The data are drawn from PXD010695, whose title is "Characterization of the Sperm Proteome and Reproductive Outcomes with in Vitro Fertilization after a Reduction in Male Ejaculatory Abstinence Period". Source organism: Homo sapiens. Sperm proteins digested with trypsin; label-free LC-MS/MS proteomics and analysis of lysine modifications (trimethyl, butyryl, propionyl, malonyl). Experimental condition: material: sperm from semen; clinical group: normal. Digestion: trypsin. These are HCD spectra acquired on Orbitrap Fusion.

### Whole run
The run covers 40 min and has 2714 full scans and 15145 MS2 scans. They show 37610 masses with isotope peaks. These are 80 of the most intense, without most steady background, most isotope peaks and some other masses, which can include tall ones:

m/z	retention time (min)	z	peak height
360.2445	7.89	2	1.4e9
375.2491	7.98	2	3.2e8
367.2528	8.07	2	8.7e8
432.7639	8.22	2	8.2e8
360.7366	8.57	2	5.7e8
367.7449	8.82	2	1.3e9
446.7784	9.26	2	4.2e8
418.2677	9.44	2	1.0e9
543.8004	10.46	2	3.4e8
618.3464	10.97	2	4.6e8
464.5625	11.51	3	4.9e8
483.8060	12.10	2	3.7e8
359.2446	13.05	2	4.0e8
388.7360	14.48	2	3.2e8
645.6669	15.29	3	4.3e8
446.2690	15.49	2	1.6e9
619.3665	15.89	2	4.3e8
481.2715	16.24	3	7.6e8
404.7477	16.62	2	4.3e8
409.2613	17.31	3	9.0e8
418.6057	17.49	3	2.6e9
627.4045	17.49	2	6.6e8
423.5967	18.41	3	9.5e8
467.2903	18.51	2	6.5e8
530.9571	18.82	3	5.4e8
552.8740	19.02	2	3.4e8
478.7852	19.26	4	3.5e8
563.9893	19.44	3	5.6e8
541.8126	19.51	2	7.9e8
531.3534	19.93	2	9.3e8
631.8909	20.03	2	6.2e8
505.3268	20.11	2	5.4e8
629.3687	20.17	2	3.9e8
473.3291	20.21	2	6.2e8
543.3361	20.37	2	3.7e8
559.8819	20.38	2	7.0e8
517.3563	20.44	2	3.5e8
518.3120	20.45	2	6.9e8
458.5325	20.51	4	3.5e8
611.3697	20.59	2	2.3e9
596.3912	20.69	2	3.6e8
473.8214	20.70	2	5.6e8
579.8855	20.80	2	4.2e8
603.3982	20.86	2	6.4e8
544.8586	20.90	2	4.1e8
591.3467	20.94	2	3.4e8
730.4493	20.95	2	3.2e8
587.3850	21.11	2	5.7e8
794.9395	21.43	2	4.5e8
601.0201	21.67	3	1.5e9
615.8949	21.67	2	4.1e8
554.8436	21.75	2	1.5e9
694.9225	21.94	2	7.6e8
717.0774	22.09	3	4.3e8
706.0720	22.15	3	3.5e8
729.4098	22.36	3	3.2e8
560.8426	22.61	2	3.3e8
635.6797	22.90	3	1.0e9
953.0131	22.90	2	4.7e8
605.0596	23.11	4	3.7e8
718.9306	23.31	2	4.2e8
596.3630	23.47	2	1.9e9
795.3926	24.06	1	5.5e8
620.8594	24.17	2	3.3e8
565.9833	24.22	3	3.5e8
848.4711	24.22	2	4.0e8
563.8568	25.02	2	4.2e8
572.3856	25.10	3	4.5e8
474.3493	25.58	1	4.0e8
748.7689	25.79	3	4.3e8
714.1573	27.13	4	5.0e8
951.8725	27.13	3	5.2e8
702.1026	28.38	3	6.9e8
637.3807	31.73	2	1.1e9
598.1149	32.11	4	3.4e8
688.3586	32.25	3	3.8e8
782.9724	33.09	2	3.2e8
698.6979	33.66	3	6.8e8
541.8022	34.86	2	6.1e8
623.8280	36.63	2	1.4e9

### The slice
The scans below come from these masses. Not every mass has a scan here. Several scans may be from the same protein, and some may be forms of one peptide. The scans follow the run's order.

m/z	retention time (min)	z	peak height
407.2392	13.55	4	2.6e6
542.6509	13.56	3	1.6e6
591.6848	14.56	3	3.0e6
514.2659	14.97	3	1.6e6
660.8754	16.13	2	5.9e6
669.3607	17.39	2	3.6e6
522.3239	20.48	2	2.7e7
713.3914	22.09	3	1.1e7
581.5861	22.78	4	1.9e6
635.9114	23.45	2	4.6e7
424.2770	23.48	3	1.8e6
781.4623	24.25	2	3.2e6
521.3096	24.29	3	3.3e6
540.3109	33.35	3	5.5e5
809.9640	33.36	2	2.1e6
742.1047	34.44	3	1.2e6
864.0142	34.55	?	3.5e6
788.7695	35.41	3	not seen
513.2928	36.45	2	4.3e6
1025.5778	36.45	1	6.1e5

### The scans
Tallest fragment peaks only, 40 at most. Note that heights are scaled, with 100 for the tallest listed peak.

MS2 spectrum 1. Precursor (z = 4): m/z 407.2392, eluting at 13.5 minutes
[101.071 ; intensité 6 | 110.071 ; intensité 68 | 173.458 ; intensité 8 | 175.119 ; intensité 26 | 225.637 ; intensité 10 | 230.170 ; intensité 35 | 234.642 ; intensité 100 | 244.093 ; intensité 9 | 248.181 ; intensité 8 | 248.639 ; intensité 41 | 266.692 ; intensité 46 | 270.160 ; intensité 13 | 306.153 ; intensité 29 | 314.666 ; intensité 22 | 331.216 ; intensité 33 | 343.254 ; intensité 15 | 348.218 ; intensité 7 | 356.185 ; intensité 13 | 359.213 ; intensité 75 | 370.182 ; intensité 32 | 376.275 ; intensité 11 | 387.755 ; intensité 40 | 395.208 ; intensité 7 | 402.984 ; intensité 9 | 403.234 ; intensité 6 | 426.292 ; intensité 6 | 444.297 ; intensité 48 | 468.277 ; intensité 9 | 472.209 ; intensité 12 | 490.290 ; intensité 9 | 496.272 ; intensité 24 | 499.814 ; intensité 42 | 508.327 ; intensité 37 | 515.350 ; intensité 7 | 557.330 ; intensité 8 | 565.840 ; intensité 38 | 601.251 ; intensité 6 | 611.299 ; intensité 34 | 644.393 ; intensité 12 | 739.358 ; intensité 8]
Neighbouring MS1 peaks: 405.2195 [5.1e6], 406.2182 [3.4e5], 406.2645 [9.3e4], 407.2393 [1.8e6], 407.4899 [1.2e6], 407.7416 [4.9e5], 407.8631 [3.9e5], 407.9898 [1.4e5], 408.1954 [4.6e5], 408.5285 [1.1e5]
Best hit: (+229.16)-EHDQLIEK(+229.16)R (99%)
Protein: Exportin-1 (XPO1, O14980)
Fragment matches:
y1	175.119
y2++	266.692
y3++	331.216
y4++	387.755
y5++	444.297
y6++	508.327
y7++	565.840
b1	359.213
b2	496.272
b2++	248.639
b3	611.299
b3++	306.153
b4	739.358
b4++	370.182
y2-NH3	515.350
y3-NH3	644.393
y6-NH3++	499.814
y7-NH3++	557.330
a2	468.277
parent-NH3++++	402.984
internal DQ	244.093
Q immonium	101.071
H immonium	110.071
intact tag	230.170
parent-NH3++++ iso1	403.234

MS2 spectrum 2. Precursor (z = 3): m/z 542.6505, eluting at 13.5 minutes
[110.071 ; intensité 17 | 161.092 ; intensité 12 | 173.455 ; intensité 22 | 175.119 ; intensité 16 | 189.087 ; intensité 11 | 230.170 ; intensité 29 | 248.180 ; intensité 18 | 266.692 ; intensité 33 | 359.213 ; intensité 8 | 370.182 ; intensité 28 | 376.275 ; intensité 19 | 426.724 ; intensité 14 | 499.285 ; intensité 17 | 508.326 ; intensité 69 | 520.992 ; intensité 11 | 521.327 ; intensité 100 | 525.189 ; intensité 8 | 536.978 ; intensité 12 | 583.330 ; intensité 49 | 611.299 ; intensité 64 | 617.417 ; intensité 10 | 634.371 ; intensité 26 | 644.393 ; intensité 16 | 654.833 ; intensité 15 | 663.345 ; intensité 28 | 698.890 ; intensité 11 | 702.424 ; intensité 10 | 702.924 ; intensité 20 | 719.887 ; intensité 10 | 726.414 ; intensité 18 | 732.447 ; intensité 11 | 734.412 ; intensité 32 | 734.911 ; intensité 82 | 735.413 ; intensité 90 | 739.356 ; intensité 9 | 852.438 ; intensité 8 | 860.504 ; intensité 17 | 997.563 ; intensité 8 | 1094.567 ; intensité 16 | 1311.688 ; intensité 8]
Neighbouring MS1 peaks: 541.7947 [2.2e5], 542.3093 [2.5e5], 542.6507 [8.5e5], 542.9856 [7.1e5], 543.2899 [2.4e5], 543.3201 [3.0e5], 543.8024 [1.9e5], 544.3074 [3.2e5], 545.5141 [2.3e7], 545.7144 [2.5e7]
The same neutral mass as scan 1, in a different charge state and at about the same time. Shared peaks include scan 1's b1, b3, b4, b4++, y1, y2++ and y6++.
Best hit: (+229.16)-EHDQLIEK(+229.16)R (99%)
Protein: Exportin-1 (XPO1, O14980)
Fragment matches:
y1	175.119
y2++	266.692
y6++	508.326
y8++	634.371
b1	359.213
b3	611.299
b4	739.356
b4++	370.182
b5	852.438
b5++	426.724
b7	1094.567
b8++	726.414
y3-NH3	644.393
parent-NH3+++	536.978
H immonium	110.071
intact tag	230.170

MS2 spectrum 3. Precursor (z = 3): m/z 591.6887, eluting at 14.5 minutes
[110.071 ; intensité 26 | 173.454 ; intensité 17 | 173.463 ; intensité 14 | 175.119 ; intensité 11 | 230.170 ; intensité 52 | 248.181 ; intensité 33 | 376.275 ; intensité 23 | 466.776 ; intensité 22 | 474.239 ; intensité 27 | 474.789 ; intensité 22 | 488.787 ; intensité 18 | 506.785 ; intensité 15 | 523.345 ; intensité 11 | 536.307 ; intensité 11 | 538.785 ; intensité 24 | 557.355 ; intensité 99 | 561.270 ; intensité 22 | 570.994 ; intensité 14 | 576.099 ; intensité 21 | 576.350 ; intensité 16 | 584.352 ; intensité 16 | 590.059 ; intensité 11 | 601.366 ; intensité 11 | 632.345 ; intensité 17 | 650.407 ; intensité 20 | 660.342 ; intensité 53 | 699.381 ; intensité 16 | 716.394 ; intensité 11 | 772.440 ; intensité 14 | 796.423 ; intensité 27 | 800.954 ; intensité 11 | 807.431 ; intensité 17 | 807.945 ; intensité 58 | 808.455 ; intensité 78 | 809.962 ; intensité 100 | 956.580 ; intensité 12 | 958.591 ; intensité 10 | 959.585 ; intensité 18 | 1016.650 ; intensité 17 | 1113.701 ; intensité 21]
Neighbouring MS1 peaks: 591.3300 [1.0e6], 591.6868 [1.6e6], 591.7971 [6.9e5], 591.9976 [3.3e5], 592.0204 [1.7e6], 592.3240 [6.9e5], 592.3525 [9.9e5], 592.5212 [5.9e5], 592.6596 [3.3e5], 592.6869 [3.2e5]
Best hit: (+229.16)-EDSVPPGK(+229.16)EK(+229.16) (90%)
Protein: Spermatogenesis-associated protein 32 (SPATA32, Q96LK8)
Fragment matches:
y1	376.275
y5	1016.650
y6	1113.701
y6++	557.355
y8++	650.407
b2	474.239
b3	561.270
b4	660.342
b9++	699.381
a4	632.345
intact tag	230.170

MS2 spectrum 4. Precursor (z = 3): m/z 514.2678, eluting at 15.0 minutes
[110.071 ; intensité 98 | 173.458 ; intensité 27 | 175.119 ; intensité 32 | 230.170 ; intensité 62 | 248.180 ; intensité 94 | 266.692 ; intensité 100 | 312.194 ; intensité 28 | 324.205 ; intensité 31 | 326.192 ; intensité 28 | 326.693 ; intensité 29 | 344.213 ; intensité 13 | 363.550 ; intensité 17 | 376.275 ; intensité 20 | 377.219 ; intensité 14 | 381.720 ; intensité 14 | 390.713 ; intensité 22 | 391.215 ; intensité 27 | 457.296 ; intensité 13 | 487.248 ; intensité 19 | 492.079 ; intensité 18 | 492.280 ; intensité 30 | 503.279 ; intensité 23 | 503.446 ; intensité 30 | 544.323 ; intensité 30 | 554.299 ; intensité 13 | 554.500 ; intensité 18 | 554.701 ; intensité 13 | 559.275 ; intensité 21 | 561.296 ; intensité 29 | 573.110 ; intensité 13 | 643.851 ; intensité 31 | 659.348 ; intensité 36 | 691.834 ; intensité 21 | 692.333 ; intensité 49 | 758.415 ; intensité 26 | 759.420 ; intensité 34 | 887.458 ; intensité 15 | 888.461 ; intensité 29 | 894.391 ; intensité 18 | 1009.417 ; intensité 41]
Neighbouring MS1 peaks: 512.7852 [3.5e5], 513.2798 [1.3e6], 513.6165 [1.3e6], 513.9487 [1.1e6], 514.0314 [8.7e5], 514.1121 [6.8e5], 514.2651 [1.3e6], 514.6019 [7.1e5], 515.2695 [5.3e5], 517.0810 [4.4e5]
Best hit: (+229.16)-MGMTEDDK(+229.16)R (95%)
Protein: Guanine nucleotide exchange factor VAV2 (VAV2, P52735)
Fragment matches:
y1	175.119
y2++	266.692
y3++	324.205
y4++	381.720
b6	894.391
b7	1009.417
intact tag	230.170
Probable second peptide in the scan: (+229.16)-NIGHEVDGNVVR, charge 3, m/z 513.28; its peaks: b2 457.296, y5 544.323, y6 659.348, y7 758.415, y8 887.458

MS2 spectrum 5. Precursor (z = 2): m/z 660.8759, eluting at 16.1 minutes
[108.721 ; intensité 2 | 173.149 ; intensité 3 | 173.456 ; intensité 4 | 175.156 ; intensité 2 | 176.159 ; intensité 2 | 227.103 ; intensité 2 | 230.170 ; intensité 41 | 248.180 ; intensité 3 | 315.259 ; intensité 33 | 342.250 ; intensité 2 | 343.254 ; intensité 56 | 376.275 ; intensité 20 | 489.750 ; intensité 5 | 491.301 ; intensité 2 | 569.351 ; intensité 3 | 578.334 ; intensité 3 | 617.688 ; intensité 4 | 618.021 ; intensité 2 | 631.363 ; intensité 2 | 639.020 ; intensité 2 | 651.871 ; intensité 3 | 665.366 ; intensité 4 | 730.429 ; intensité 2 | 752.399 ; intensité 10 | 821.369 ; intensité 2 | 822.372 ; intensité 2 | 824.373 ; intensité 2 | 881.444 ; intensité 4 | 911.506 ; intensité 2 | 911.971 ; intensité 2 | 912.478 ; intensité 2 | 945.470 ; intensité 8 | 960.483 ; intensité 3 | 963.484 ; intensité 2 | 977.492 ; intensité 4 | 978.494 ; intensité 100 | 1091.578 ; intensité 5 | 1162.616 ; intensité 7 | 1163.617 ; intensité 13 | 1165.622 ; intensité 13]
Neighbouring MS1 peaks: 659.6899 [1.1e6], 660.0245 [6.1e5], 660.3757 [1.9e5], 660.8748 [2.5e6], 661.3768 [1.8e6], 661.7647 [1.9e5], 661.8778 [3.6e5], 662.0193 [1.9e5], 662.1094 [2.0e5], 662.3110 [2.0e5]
Best hit: (+229.16)-IPESSSDK(+229.16) (99%)
Protein: Calmin (CLMN, Q96JQ2)
Fragment matches:
y1	376.275
y2	491.301
y3	578.334
y4	665.366
y5	752.399
y6	881.444
y7	978.494
y7++	489.750
b1	343.254
b3	569.351
b7	945.470
y7-H2O	960.483
a1	315.259
parent-H2O++	651.871
internal PE	227.103
intact tag	230.170

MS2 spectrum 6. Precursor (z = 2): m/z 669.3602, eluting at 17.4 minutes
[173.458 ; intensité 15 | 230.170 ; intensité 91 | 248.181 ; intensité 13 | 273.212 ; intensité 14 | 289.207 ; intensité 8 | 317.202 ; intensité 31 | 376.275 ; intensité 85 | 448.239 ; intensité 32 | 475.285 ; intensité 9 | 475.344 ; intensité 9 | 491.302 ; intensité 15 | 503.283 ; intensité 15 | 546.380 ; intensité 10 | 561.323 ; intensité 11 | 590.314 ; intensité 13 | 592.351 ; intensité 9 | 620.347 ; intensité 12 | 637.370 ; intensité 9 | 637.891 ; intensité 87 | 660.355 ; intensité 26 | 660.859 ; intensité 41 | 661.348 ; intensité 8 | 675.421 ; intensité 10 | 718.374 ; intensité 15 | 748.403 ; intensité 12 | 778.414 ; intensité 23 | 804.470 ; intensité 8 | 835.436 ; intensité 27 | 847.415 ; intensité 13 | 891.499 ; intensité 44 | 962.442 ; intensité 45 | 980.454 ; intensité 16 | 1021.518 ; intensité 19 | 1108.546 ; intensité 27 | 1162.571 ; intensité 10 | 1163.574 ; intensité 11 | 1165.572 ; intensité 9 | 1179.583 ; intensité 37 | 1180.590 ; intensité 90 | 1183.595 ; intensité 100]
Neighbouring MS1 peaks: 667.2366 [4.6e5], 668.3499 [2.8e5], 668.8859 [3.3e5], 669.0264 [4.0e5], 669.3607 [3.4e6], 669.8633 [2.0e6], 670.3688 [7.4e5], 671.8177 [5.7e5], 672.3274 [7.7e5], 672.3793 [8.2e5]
Best hit: (+229.16)-SWSQEDK(+229.16) (99%)
Protein: Spermatogenesis-associated protein 32 (SPATA32, Q96LK8)
Fragment matches:
y1	376.275
y2	491.302
y3	620.347
y4	748.403
y5	835.436
y6	1021.518
b1	317.202
b2	503.283
b3	590.314
b4	718.374
b5	847.415
b6	962.442
a1	289.207
a2	475.285
parent-H2O++	660.355
intact tag	230.170
parent-H2O++ iso1	660.859

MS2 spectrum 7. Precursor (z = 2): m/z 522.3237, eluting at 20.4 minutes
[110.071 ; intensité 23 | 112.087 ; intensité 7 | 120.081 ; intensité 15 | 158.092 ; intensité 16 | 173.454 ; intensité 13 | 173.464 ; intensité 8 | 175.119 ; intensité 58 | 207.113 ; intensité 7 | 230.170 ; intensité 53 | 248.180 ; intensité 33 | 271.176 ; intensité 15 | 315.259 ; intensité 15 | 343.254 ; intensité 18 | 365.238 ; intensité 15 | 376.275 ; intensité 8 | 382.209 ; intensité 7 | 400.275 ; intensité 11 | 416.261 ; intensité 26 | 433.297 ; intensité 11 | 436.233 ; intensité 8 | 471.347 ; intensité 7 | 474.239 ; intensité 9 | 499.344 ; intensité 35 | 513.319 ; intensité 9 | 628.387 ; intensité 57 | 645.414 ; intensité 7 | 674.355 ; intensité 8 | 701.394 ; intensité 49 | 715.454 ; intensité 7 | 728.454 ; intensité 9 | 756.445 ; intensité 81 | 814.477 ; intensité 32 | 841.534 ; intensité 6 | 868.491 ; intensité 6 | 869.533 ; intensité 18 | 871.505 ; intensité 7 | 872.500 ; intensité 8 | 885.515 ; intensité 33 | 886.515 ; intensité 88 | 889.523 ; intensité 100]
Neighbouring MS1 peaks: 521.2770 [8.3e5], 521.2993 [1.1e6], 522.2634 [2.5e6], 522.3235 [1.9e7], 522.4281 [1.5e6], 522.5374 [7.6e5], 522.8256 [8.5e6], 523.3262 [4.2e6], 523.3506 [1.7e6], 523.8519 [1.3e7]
Best hit: (+229.16)-LGVEQLR (50%); else (+229.16)-IGVEQIR (50%)
Mass alone cannot separate the I and L versions.
Protein: Phosphatidylglycerophosphatase and protein-tyrosine phosphatase 1 (PTPMT1, Q8WUK0) (or a close relative)
Fragment matches, taking the likeliest candidate:
y1	175.119
y3	416.261
y6	701.394
b1	343.254
b2	400.275
b3	499.344
b4	628.387
b5	756.445
b6	869.533
y1-NH3	158.092
y2-NH3	271.176
a1	315.259
a3	471.347
a5	728.454
a6	841.534
parent-H2O++	513.319
R-NH3 immonium	112.087
intact tag	230.170

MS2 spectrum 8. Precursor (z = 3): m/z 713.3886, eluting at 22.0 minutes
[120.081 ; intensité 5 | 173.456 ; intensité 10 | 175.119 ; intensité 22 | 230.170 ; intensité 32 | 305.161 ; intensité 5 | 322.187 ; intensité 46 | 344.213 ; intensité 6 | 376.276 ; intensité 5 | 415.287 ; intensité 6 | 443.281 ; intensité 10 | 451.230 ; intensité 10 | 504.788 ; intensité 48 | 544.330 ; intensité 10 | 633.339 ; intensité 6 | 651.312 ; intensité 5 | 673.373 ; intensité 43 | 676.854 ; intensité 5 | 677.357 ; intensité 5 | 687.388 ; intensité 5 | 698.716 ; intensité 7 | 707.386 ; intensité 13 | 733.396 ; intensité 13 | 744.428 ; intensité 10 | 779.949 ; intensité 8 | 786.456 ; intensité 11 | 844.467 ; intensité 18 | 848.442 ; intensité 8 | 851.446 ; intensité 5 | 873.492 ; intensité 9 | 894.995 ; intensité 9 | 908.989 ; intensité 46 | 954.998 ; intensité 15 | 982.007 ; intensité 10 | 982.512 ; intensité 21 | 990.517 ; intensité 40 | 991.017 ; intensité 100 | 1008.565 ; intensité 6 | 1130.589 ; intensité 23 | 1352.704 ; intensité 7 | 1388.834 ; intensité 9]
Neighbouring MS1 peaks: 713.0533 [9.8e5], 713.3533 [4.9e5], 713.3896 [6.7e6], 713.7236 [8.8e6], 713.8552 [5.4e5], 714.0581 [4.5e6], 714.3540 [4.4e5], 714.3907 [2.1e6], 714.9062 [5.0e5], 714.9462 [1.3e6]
Best hit: (+229.16)-GGVTEISAADK(+229.16)AEEFR (99%)
Protein: Xaa-Pro aminopeptidase 1 (XPNPEP1, Q9NQW7)
Fragment matches:
y1	175.119
y2	322.187
y3	451.230
y5	651.312
y6	1008.565
y6++	504.788
y9++	633.339
y10	1352.704
y10++	676.854
y11++	733.396
y13++	848.442
b2	344.213
b3	443.281
b4	544.330
b5	673.373
b6	786.456
b7	873.492
b10	1130.589
b11++	744.428
b12++	779.949
b13++	844.467
b14++	908.989
y2-NH3	305.161
a3	415.287
parent-H2O+++	707.386
internal K(+229.16)AEE	687.388
F immonium	120.081
intact tag	230.170
y10++ iso1	677.357

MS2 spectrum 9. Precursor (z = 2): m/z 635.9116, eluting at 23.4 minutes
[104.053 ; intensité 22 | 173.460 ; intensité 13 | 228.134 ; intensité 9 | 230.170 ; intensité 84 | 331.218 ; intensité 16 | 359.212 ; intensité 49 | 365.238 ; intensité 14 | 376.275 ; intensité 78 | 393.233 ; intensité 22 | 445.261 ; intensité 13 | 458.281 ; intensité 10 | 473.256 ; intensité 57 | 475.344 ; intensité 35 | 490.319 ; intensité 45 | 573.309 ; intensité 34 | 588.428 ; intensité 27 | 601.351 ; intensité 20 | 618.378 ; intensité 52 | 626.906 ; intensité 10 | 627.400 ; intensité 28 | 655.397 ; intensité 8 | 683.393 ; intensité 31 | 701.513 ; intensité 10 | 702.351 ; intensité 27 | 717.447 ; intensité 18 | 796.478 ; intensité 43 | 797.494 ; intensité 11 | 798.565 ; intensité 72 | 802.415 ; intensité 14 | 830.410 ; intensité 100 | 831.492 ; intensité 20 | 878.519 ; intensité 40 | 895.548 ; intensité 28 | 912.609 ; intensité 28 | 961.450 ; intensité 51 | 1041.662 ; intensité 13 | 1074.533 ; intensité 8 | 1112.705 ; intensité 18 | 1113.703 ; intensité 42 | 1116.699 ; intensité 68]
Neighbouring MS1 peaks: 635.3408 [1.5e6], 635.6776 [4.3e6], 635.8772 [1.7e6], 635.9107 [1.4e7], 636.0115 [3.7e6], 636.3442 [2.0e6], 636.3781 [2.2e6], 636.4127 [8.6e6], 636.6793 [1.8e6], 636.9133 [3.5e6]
Best hit: (+229.16)-ENPLLVK(+229.16) (99%)
Protein: Spermatogenesis-associated protein 32 (SPATA32, Q96LK8)
Fragment matches:
y1	376.275
y2	475.344
y3	588.428
y4	701.513
y5	798.565
y6	912.609
b1	359.212
b2	473.256
b4	683.393
b5	796.478
b6	895.548
b6-NH3	878.519
a1	331.218
a2	445.261
a4	655.397
parent-H2O++	626.906
parent-NH3++	627.400
intact tag	230.170
Probable second peptide in the scan: (+229.16)-EVDEQMLNVQNK(+229.16), charge 3, m/z 635.68; its peaks: b2 458.281, y2 490.319, b3 573.309, y3 618.378, b4 702.351, y4 717.447, b5 830.410, y5 831.492, b6 961.450, b7 1074.533

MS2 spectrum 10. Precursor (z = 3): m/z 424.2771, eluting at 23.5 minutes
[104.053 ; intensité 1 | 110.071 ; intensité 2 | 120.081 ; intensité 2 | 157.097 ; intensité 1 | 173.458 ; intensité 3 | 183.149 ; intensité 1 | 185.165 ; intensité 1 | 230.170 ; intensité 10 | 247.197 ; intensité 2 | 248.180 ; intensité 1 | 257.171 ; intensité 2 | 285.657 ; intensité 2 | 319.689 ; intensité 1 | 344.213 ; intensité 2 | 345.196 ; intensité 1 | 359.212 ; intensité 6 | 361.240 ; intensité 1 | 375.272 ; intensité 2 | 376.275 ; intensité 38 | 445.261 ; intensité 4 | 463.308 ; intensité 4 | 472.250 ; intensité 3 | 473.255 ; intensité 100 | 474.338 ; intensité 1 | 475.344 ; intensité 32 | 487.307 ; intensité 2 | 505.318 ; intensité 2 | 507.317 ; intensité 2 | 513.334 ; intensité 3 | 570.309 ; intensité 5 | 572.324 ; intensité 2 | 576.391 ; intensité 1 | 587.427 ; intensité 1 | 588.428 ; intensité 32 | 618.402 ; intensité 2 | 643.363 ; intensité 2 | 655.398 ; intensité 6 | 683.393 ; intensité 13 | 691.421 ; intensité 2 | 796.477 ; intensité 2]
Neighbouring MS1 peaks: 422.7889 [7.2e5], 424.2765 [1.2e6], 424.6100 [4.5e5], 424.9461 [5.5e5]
Same neutral mass as scan 9, at another charge and at about the same time. Recurring here: scan 9's b1, b2, b4, b5, y1, y2 and y3.
Best hit: (+229.16)-ENPLLVK(+229.16) (99%)
Protein: Spermatogenesis-associated protein 32 (SPATA32, Q96LK8)
Fragment matches:
y1	376.275
y2	475.344
y3	588.428
b1	359.212
b2	473.255
b3	570.309
b4	683.393
b5	796.477
a2	445.261
a4	655.398
intact tag	230.170

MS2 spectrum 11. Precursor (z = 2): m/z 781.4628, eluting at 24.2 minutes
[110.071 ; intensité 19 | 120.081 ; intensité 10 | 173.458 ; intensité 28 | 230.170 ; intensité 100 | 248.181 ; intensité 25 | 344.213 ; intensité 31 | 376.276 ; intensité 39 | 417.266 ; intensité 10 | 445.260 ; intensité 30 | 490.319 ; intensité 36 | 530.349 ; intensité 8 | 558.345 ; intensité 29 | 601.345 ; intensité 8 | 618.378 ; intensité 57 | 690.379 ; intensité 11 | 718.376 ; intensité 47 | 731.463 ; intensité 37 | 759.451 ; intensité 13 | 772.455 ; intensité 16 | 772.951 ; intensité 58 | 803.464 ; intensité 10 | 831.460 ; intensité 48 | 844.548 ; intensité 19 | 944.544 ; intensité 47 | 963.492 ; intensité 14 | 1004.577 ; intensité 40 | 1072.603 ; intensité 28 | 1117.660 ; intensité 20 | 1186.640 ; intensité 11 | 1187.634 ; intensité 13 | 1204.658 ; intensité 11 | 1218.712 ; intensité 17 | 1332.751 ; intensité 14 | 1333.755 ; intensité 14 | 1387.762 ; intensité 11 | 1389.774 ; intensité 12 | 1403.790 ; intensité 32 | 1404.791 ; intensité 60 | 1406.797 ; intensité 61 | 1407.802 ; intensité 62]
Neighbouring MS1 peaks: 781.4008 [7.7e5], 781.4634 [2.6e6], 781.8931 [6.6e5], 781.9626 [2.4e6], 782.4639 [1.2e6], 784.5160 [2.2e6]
Best hit: (+229.16)-NTLC(+57.02)LIQNK(+229.16) (99%)
Protein: Clusterin-associated protein 1 (CLUAP1, Q96AJ1)
Fragment matches:
y1	376.276
y2	490.319
y3	618.378
y4	731.463
y5	844.548
y6	1004.577
y7	1117.660
y8	1218.712
b1	344.213
b2	445.260
b3	558.345
b4	718.376
b5	831.460
b6	944.544
b7	1072.603
b8	1186.640
y3-NH3	601.345
a2	417.266
a3	530.349
a4	690.379
a5	803.464
parent-H2O++	772.455
parent-NH3++	772.951
intact tag	230.170
b8 iso1	1187.634

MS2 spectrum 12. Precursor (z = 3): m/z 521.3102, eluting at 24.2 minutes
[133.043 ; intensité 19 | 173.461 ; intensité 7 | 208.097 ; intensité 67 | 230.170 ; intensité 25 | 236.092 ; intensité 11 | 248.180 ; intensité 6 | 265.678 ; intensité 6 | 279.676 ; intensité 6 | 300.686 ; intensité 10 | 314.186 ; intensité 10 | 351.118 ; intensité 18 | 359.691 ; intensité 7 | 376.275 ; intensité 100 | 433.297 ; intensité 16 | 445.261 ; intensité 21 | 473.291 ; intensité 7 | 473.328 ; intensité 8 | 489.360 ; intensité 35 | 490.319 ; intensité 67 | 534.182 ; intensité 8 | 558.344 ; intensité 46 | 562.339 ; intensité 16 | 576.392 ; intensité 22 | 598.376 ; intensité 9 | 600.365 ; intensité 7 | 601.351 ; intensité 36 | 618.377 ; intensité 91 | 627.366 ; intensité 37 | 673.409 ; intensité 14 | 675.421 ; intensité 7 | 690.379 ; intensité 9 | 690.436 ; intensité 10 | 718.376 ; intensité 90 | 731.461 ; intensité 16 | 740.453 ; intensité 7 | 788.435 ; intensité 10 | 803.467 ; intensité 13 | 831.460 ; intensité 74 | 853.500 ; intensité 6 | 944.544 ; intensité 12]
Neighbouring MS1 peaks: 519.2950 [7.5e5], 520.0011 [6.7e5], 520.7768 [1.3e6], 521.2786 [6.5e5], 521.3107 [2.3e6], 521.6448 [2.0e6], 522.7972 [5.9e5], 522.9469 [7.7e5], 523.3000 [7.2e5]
The same neutral mass as scan 11, in a different charge state and at about the same time. The peaks in common include scan 11's b3, b4, b5, b6, y1, y2, y3 and y4.
Best hit: (+229.16)-NTLC(+57.02)LIQNK(+229.16) (99%)
Protein: Clusterin-associated protein 1 (CLUAP1, Q96AJ1)
Fragment matches:
y1	376.275
y2	490.319
y3	618.377
y4	731.461
b2	445.261
b3	558.344
b4	718.376
b5	831.460
b6	944.544
y2-NH3	473.291
y3-H2O	600.365
y3-NH3	601.351
a4	690.379
a5	803.467
C(cam) immonium	133.043
intact tag	230.170

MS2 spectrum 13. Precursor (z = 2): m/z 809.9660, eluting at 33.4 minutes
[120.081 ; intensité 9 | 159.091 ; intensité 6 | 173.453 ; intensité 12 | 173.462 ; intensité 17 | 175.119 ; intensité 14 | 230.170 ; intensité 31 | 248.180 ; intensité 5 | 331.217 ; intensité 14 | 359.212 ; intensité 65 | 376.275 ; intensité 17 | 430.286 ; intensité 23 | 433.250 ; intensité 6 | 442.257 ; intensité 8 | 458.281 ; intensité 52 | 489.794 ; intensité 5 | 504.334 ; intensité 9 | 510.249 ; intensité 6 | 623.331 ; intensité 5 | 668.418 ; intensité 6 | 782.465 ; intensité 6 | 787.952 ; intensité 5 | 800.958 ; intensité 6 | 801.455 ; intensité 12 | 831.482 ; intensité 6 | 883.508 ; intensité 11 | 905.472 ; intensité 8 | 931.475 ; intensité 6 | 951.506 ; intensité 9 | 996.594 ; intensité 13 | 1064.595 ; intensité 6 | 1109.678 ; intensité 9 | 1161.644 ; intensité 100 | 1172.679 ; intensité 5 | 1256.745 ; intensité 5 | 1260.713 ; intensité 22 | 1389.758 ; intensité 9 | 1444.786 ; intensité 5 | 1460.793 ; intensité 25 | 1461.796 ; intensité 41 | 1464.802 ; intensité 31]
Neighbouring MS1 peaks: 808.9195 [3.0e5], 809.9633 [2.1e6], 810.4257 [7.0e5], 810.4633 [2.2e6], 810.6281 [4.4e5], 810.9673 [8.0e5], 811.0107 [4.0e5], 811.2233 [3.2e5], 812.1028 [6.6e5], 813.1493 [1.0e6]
Best hit: (+229.16)-EVPLNTIIFMGR (99%)
Protein: Antithrombin-III (SERPINC1, P01008)
Fragment matches:
y1	175.119
y4	510.249
y5	623.331
y8	951.506
y9	1064.595
y10	1161.644
y11	1260.713
b1	359.212
b2	458.281
b4	668.418
b5	782.465
b6	883.508
b7	996.594
b8	1109.678
b9	1256.745
a1	331.217
a2	430.286
parent-H2O++	800.958
parent-NH3++	801.455
F immonium	120.081
intact tag	230.170

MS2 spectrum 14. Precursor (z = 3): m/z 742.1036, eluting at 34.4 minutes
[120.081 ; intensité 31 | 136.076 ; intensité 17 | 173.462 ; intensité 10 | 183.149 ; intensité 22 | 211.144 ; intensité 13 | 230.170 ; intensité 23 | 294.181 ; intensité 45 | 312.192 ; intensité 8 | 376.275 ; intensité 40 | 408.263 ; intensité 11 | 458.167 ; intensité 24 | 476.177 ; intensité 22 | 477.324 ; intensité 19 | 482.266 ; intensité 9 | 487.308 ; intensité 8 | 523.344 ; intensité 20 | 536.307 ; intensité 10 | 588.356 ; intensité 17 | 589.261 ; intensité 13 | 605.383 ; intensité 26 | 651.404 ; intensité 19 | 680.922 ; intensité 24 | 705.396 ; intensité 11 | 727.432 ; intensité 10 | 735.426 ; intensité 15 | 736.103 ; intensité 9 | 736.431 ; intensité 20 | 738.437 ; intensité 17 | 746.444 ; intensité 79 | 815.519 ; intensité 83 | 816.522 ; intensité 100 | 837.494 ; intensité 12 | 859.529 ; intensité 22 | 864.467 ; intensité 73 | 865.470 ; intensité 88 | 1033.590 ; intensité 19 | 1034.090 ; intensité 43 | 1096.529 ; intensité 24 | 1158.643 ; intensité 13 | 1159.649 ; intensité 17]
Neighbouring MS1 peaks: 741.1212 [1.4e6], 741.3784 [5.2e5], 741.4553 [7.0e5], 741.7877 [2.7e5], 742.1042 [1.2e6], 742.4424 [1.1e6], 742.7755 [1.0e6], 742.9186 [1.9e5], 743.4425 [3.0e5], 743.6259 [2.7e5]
Best hit: none found

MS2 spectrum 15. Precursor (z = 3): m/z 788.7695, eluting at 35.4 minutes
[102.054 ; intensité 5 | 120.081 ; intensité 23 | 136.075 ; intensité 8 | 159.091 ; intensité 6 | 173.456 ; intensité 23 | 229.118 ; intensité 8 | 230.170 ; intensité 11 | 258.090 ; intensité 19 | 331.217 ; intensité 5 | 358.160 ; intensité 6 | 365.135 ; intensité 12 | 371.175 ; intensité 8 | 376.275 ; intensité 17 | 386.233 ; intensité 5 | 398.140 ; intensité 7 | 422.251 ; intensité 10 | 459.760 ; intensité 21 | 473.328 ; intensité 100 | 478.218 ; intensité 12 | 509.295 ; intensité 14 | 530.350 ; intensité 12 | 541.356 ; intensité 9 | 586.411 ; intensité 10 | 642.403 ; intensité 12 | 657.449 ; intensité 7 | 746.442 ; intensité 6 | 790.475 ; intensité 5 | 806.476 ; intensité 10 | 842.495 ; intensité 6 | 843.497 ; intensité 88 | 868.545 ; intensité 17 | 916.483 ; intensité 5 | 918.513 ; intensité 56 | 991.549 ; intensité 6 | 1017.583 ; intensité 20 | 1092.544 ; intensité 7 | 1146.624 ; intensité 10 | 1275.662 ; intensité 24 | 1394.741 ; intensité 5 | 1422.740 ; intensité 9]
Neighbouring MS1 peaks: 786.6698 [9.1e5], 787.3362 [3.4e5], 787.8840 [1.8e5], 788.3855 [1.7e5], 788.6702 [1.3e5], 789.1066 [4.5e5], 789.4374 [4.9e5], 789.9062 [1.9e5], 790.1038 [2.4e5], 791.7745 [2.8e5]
Best hit: (+229.16)-TPITFEVEEFVPC(+57.02)IPK(+229.16) (99%)
Protein: Dedicator of cytokinesis protein 9 (DOCK9, Q9BZ29)
Fragment matches:
y1	376.275
y2	473.328
y3	586.411
y4	746.442
y5	843.497
y5++	422.251
b1	331.217
b3	541.356
b4	642.403
b6	918.513
b7	1017.583
b8	1146.624
b9	1275.662
b10	1422.740
a10	1394.741
internal EV	229.118
internal PC(+57.02)	258.090
internal EVE	358.160
internal PC(+57.02)I	371.175
E immonium	102.054
F immonium	120.081
intact tag	230.170

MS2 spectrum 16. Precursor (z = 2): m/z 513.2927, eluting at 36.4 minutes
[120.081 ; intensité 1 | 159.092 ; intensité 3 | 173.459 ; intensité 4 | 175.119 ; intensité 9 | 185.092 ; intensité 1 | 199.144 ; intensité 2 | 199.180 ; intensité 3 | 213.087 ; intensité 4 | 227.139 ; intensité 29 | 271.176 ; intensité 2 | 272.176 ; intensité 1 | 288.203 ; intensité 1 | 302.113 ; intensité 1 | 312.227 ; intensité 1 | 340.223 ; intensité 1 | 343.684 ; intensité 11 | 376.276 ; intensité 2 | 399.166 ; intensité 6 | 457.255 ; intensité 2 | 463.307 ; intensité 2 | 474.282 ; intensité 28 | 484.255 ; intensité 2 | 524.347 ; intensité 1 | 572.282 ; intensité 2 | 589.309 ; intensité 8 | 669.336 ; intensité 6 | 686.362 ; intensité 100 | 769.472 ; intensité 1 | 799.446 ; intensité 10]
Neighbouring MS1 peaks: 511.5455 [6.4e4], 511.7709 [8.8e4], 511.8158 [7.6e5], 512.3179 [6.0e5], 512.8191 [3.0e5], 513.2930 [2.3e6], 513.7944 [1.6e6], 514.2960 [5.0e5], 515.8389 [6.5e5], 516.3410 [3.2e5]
Best hit: (+42.01)-ALSAQQIPR (90%)
Protein: Transcription termination factor 3, mitochondrial (MTERF3, Q96E29)
Fragment matches:
y1	175.119
y2	272.176
y7	799.446
b2	227.139
a2	199.144

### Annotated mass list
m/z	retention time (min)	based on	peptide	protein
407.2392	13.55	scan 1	(+229.16)-EHDQLIEK(+229.16)R	XPO1
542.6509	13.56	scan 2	(+229.16)-EHDQLIEK(+229.16)R	XPO1
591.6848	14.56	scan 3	(+229.16)-EDSVPPGK(+229.16)EK(+229.16)	SPATA32
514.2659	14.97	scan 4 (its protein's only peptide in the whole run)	(+229.16)-MGMTEDDK(+229.16)R	VAV2 (rests on one peptide)
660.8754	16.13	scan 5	(+229.16)-IPESSSDK(+229.16)	CLMN
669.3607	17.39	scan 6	(+229.16)-SWSQEDK(+229.16)	SPATA32
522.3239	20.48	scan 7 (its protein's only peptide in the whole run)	(+229.16)-LGVEQLR (I or L uncertain)	PTPMT1 (or a close relative) (rests on one peptide)
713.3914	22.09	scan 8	(+229.16)-GGVTEISAADK(+229.16)AEEFR	XPNPEP1
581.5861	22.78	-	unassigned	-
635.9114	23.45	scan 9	(+229.16)-ENPLLVK(+229.16)	SPATA32
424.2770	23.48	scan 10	(+229.16)-ENPLLVK(+229.16)	SPATA32
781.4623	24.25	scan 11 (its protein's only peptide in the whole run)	(+229.16)-NTLC(+57.02)LIQNK(+229.16)	CLUAP1 (rests on one peptide)
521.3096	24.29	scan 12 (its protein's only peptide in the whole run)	(+229.16)-NTLC(+57.02)LIQNK(+229.16)	CLUAP1 (rests on one peptide)
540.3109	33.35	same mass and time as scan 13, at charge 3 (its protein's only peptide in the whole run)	(+229.16)-EVPLNTIIFMGR	SERPINC1 (rests on one peptide)
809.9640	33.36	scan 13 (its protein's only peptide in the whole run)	(+229.16)-EVPLNTIIFMGR	SERPINC1 (rests on one peptide)
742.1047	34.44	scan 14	unassigned	-
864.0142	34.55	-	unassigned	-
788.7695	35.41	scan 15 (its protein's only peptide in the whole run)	(+229.16)-TPITFEVEEFVPC(+57.02)IPK(+229.16)	DOCK9 (rests on one peptide)
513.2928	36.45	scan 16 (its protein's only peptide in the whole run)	(+42.01)-ALSAQQIPR	MTERF3 (rests on one peptide)
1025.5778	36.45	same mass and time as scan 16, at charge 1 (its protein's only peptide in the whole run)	(+42.01)-ALSAQQIPR	MTERF3 (rests on one peptide)

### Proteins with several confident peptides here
- Scans 3, 6, 9 and 10: 3 peptides of Spermatogenesis-associated protein 32 (SPATA32, Q96LK8). These scans cover residues 309-315 and 355-371 of its 384 residues.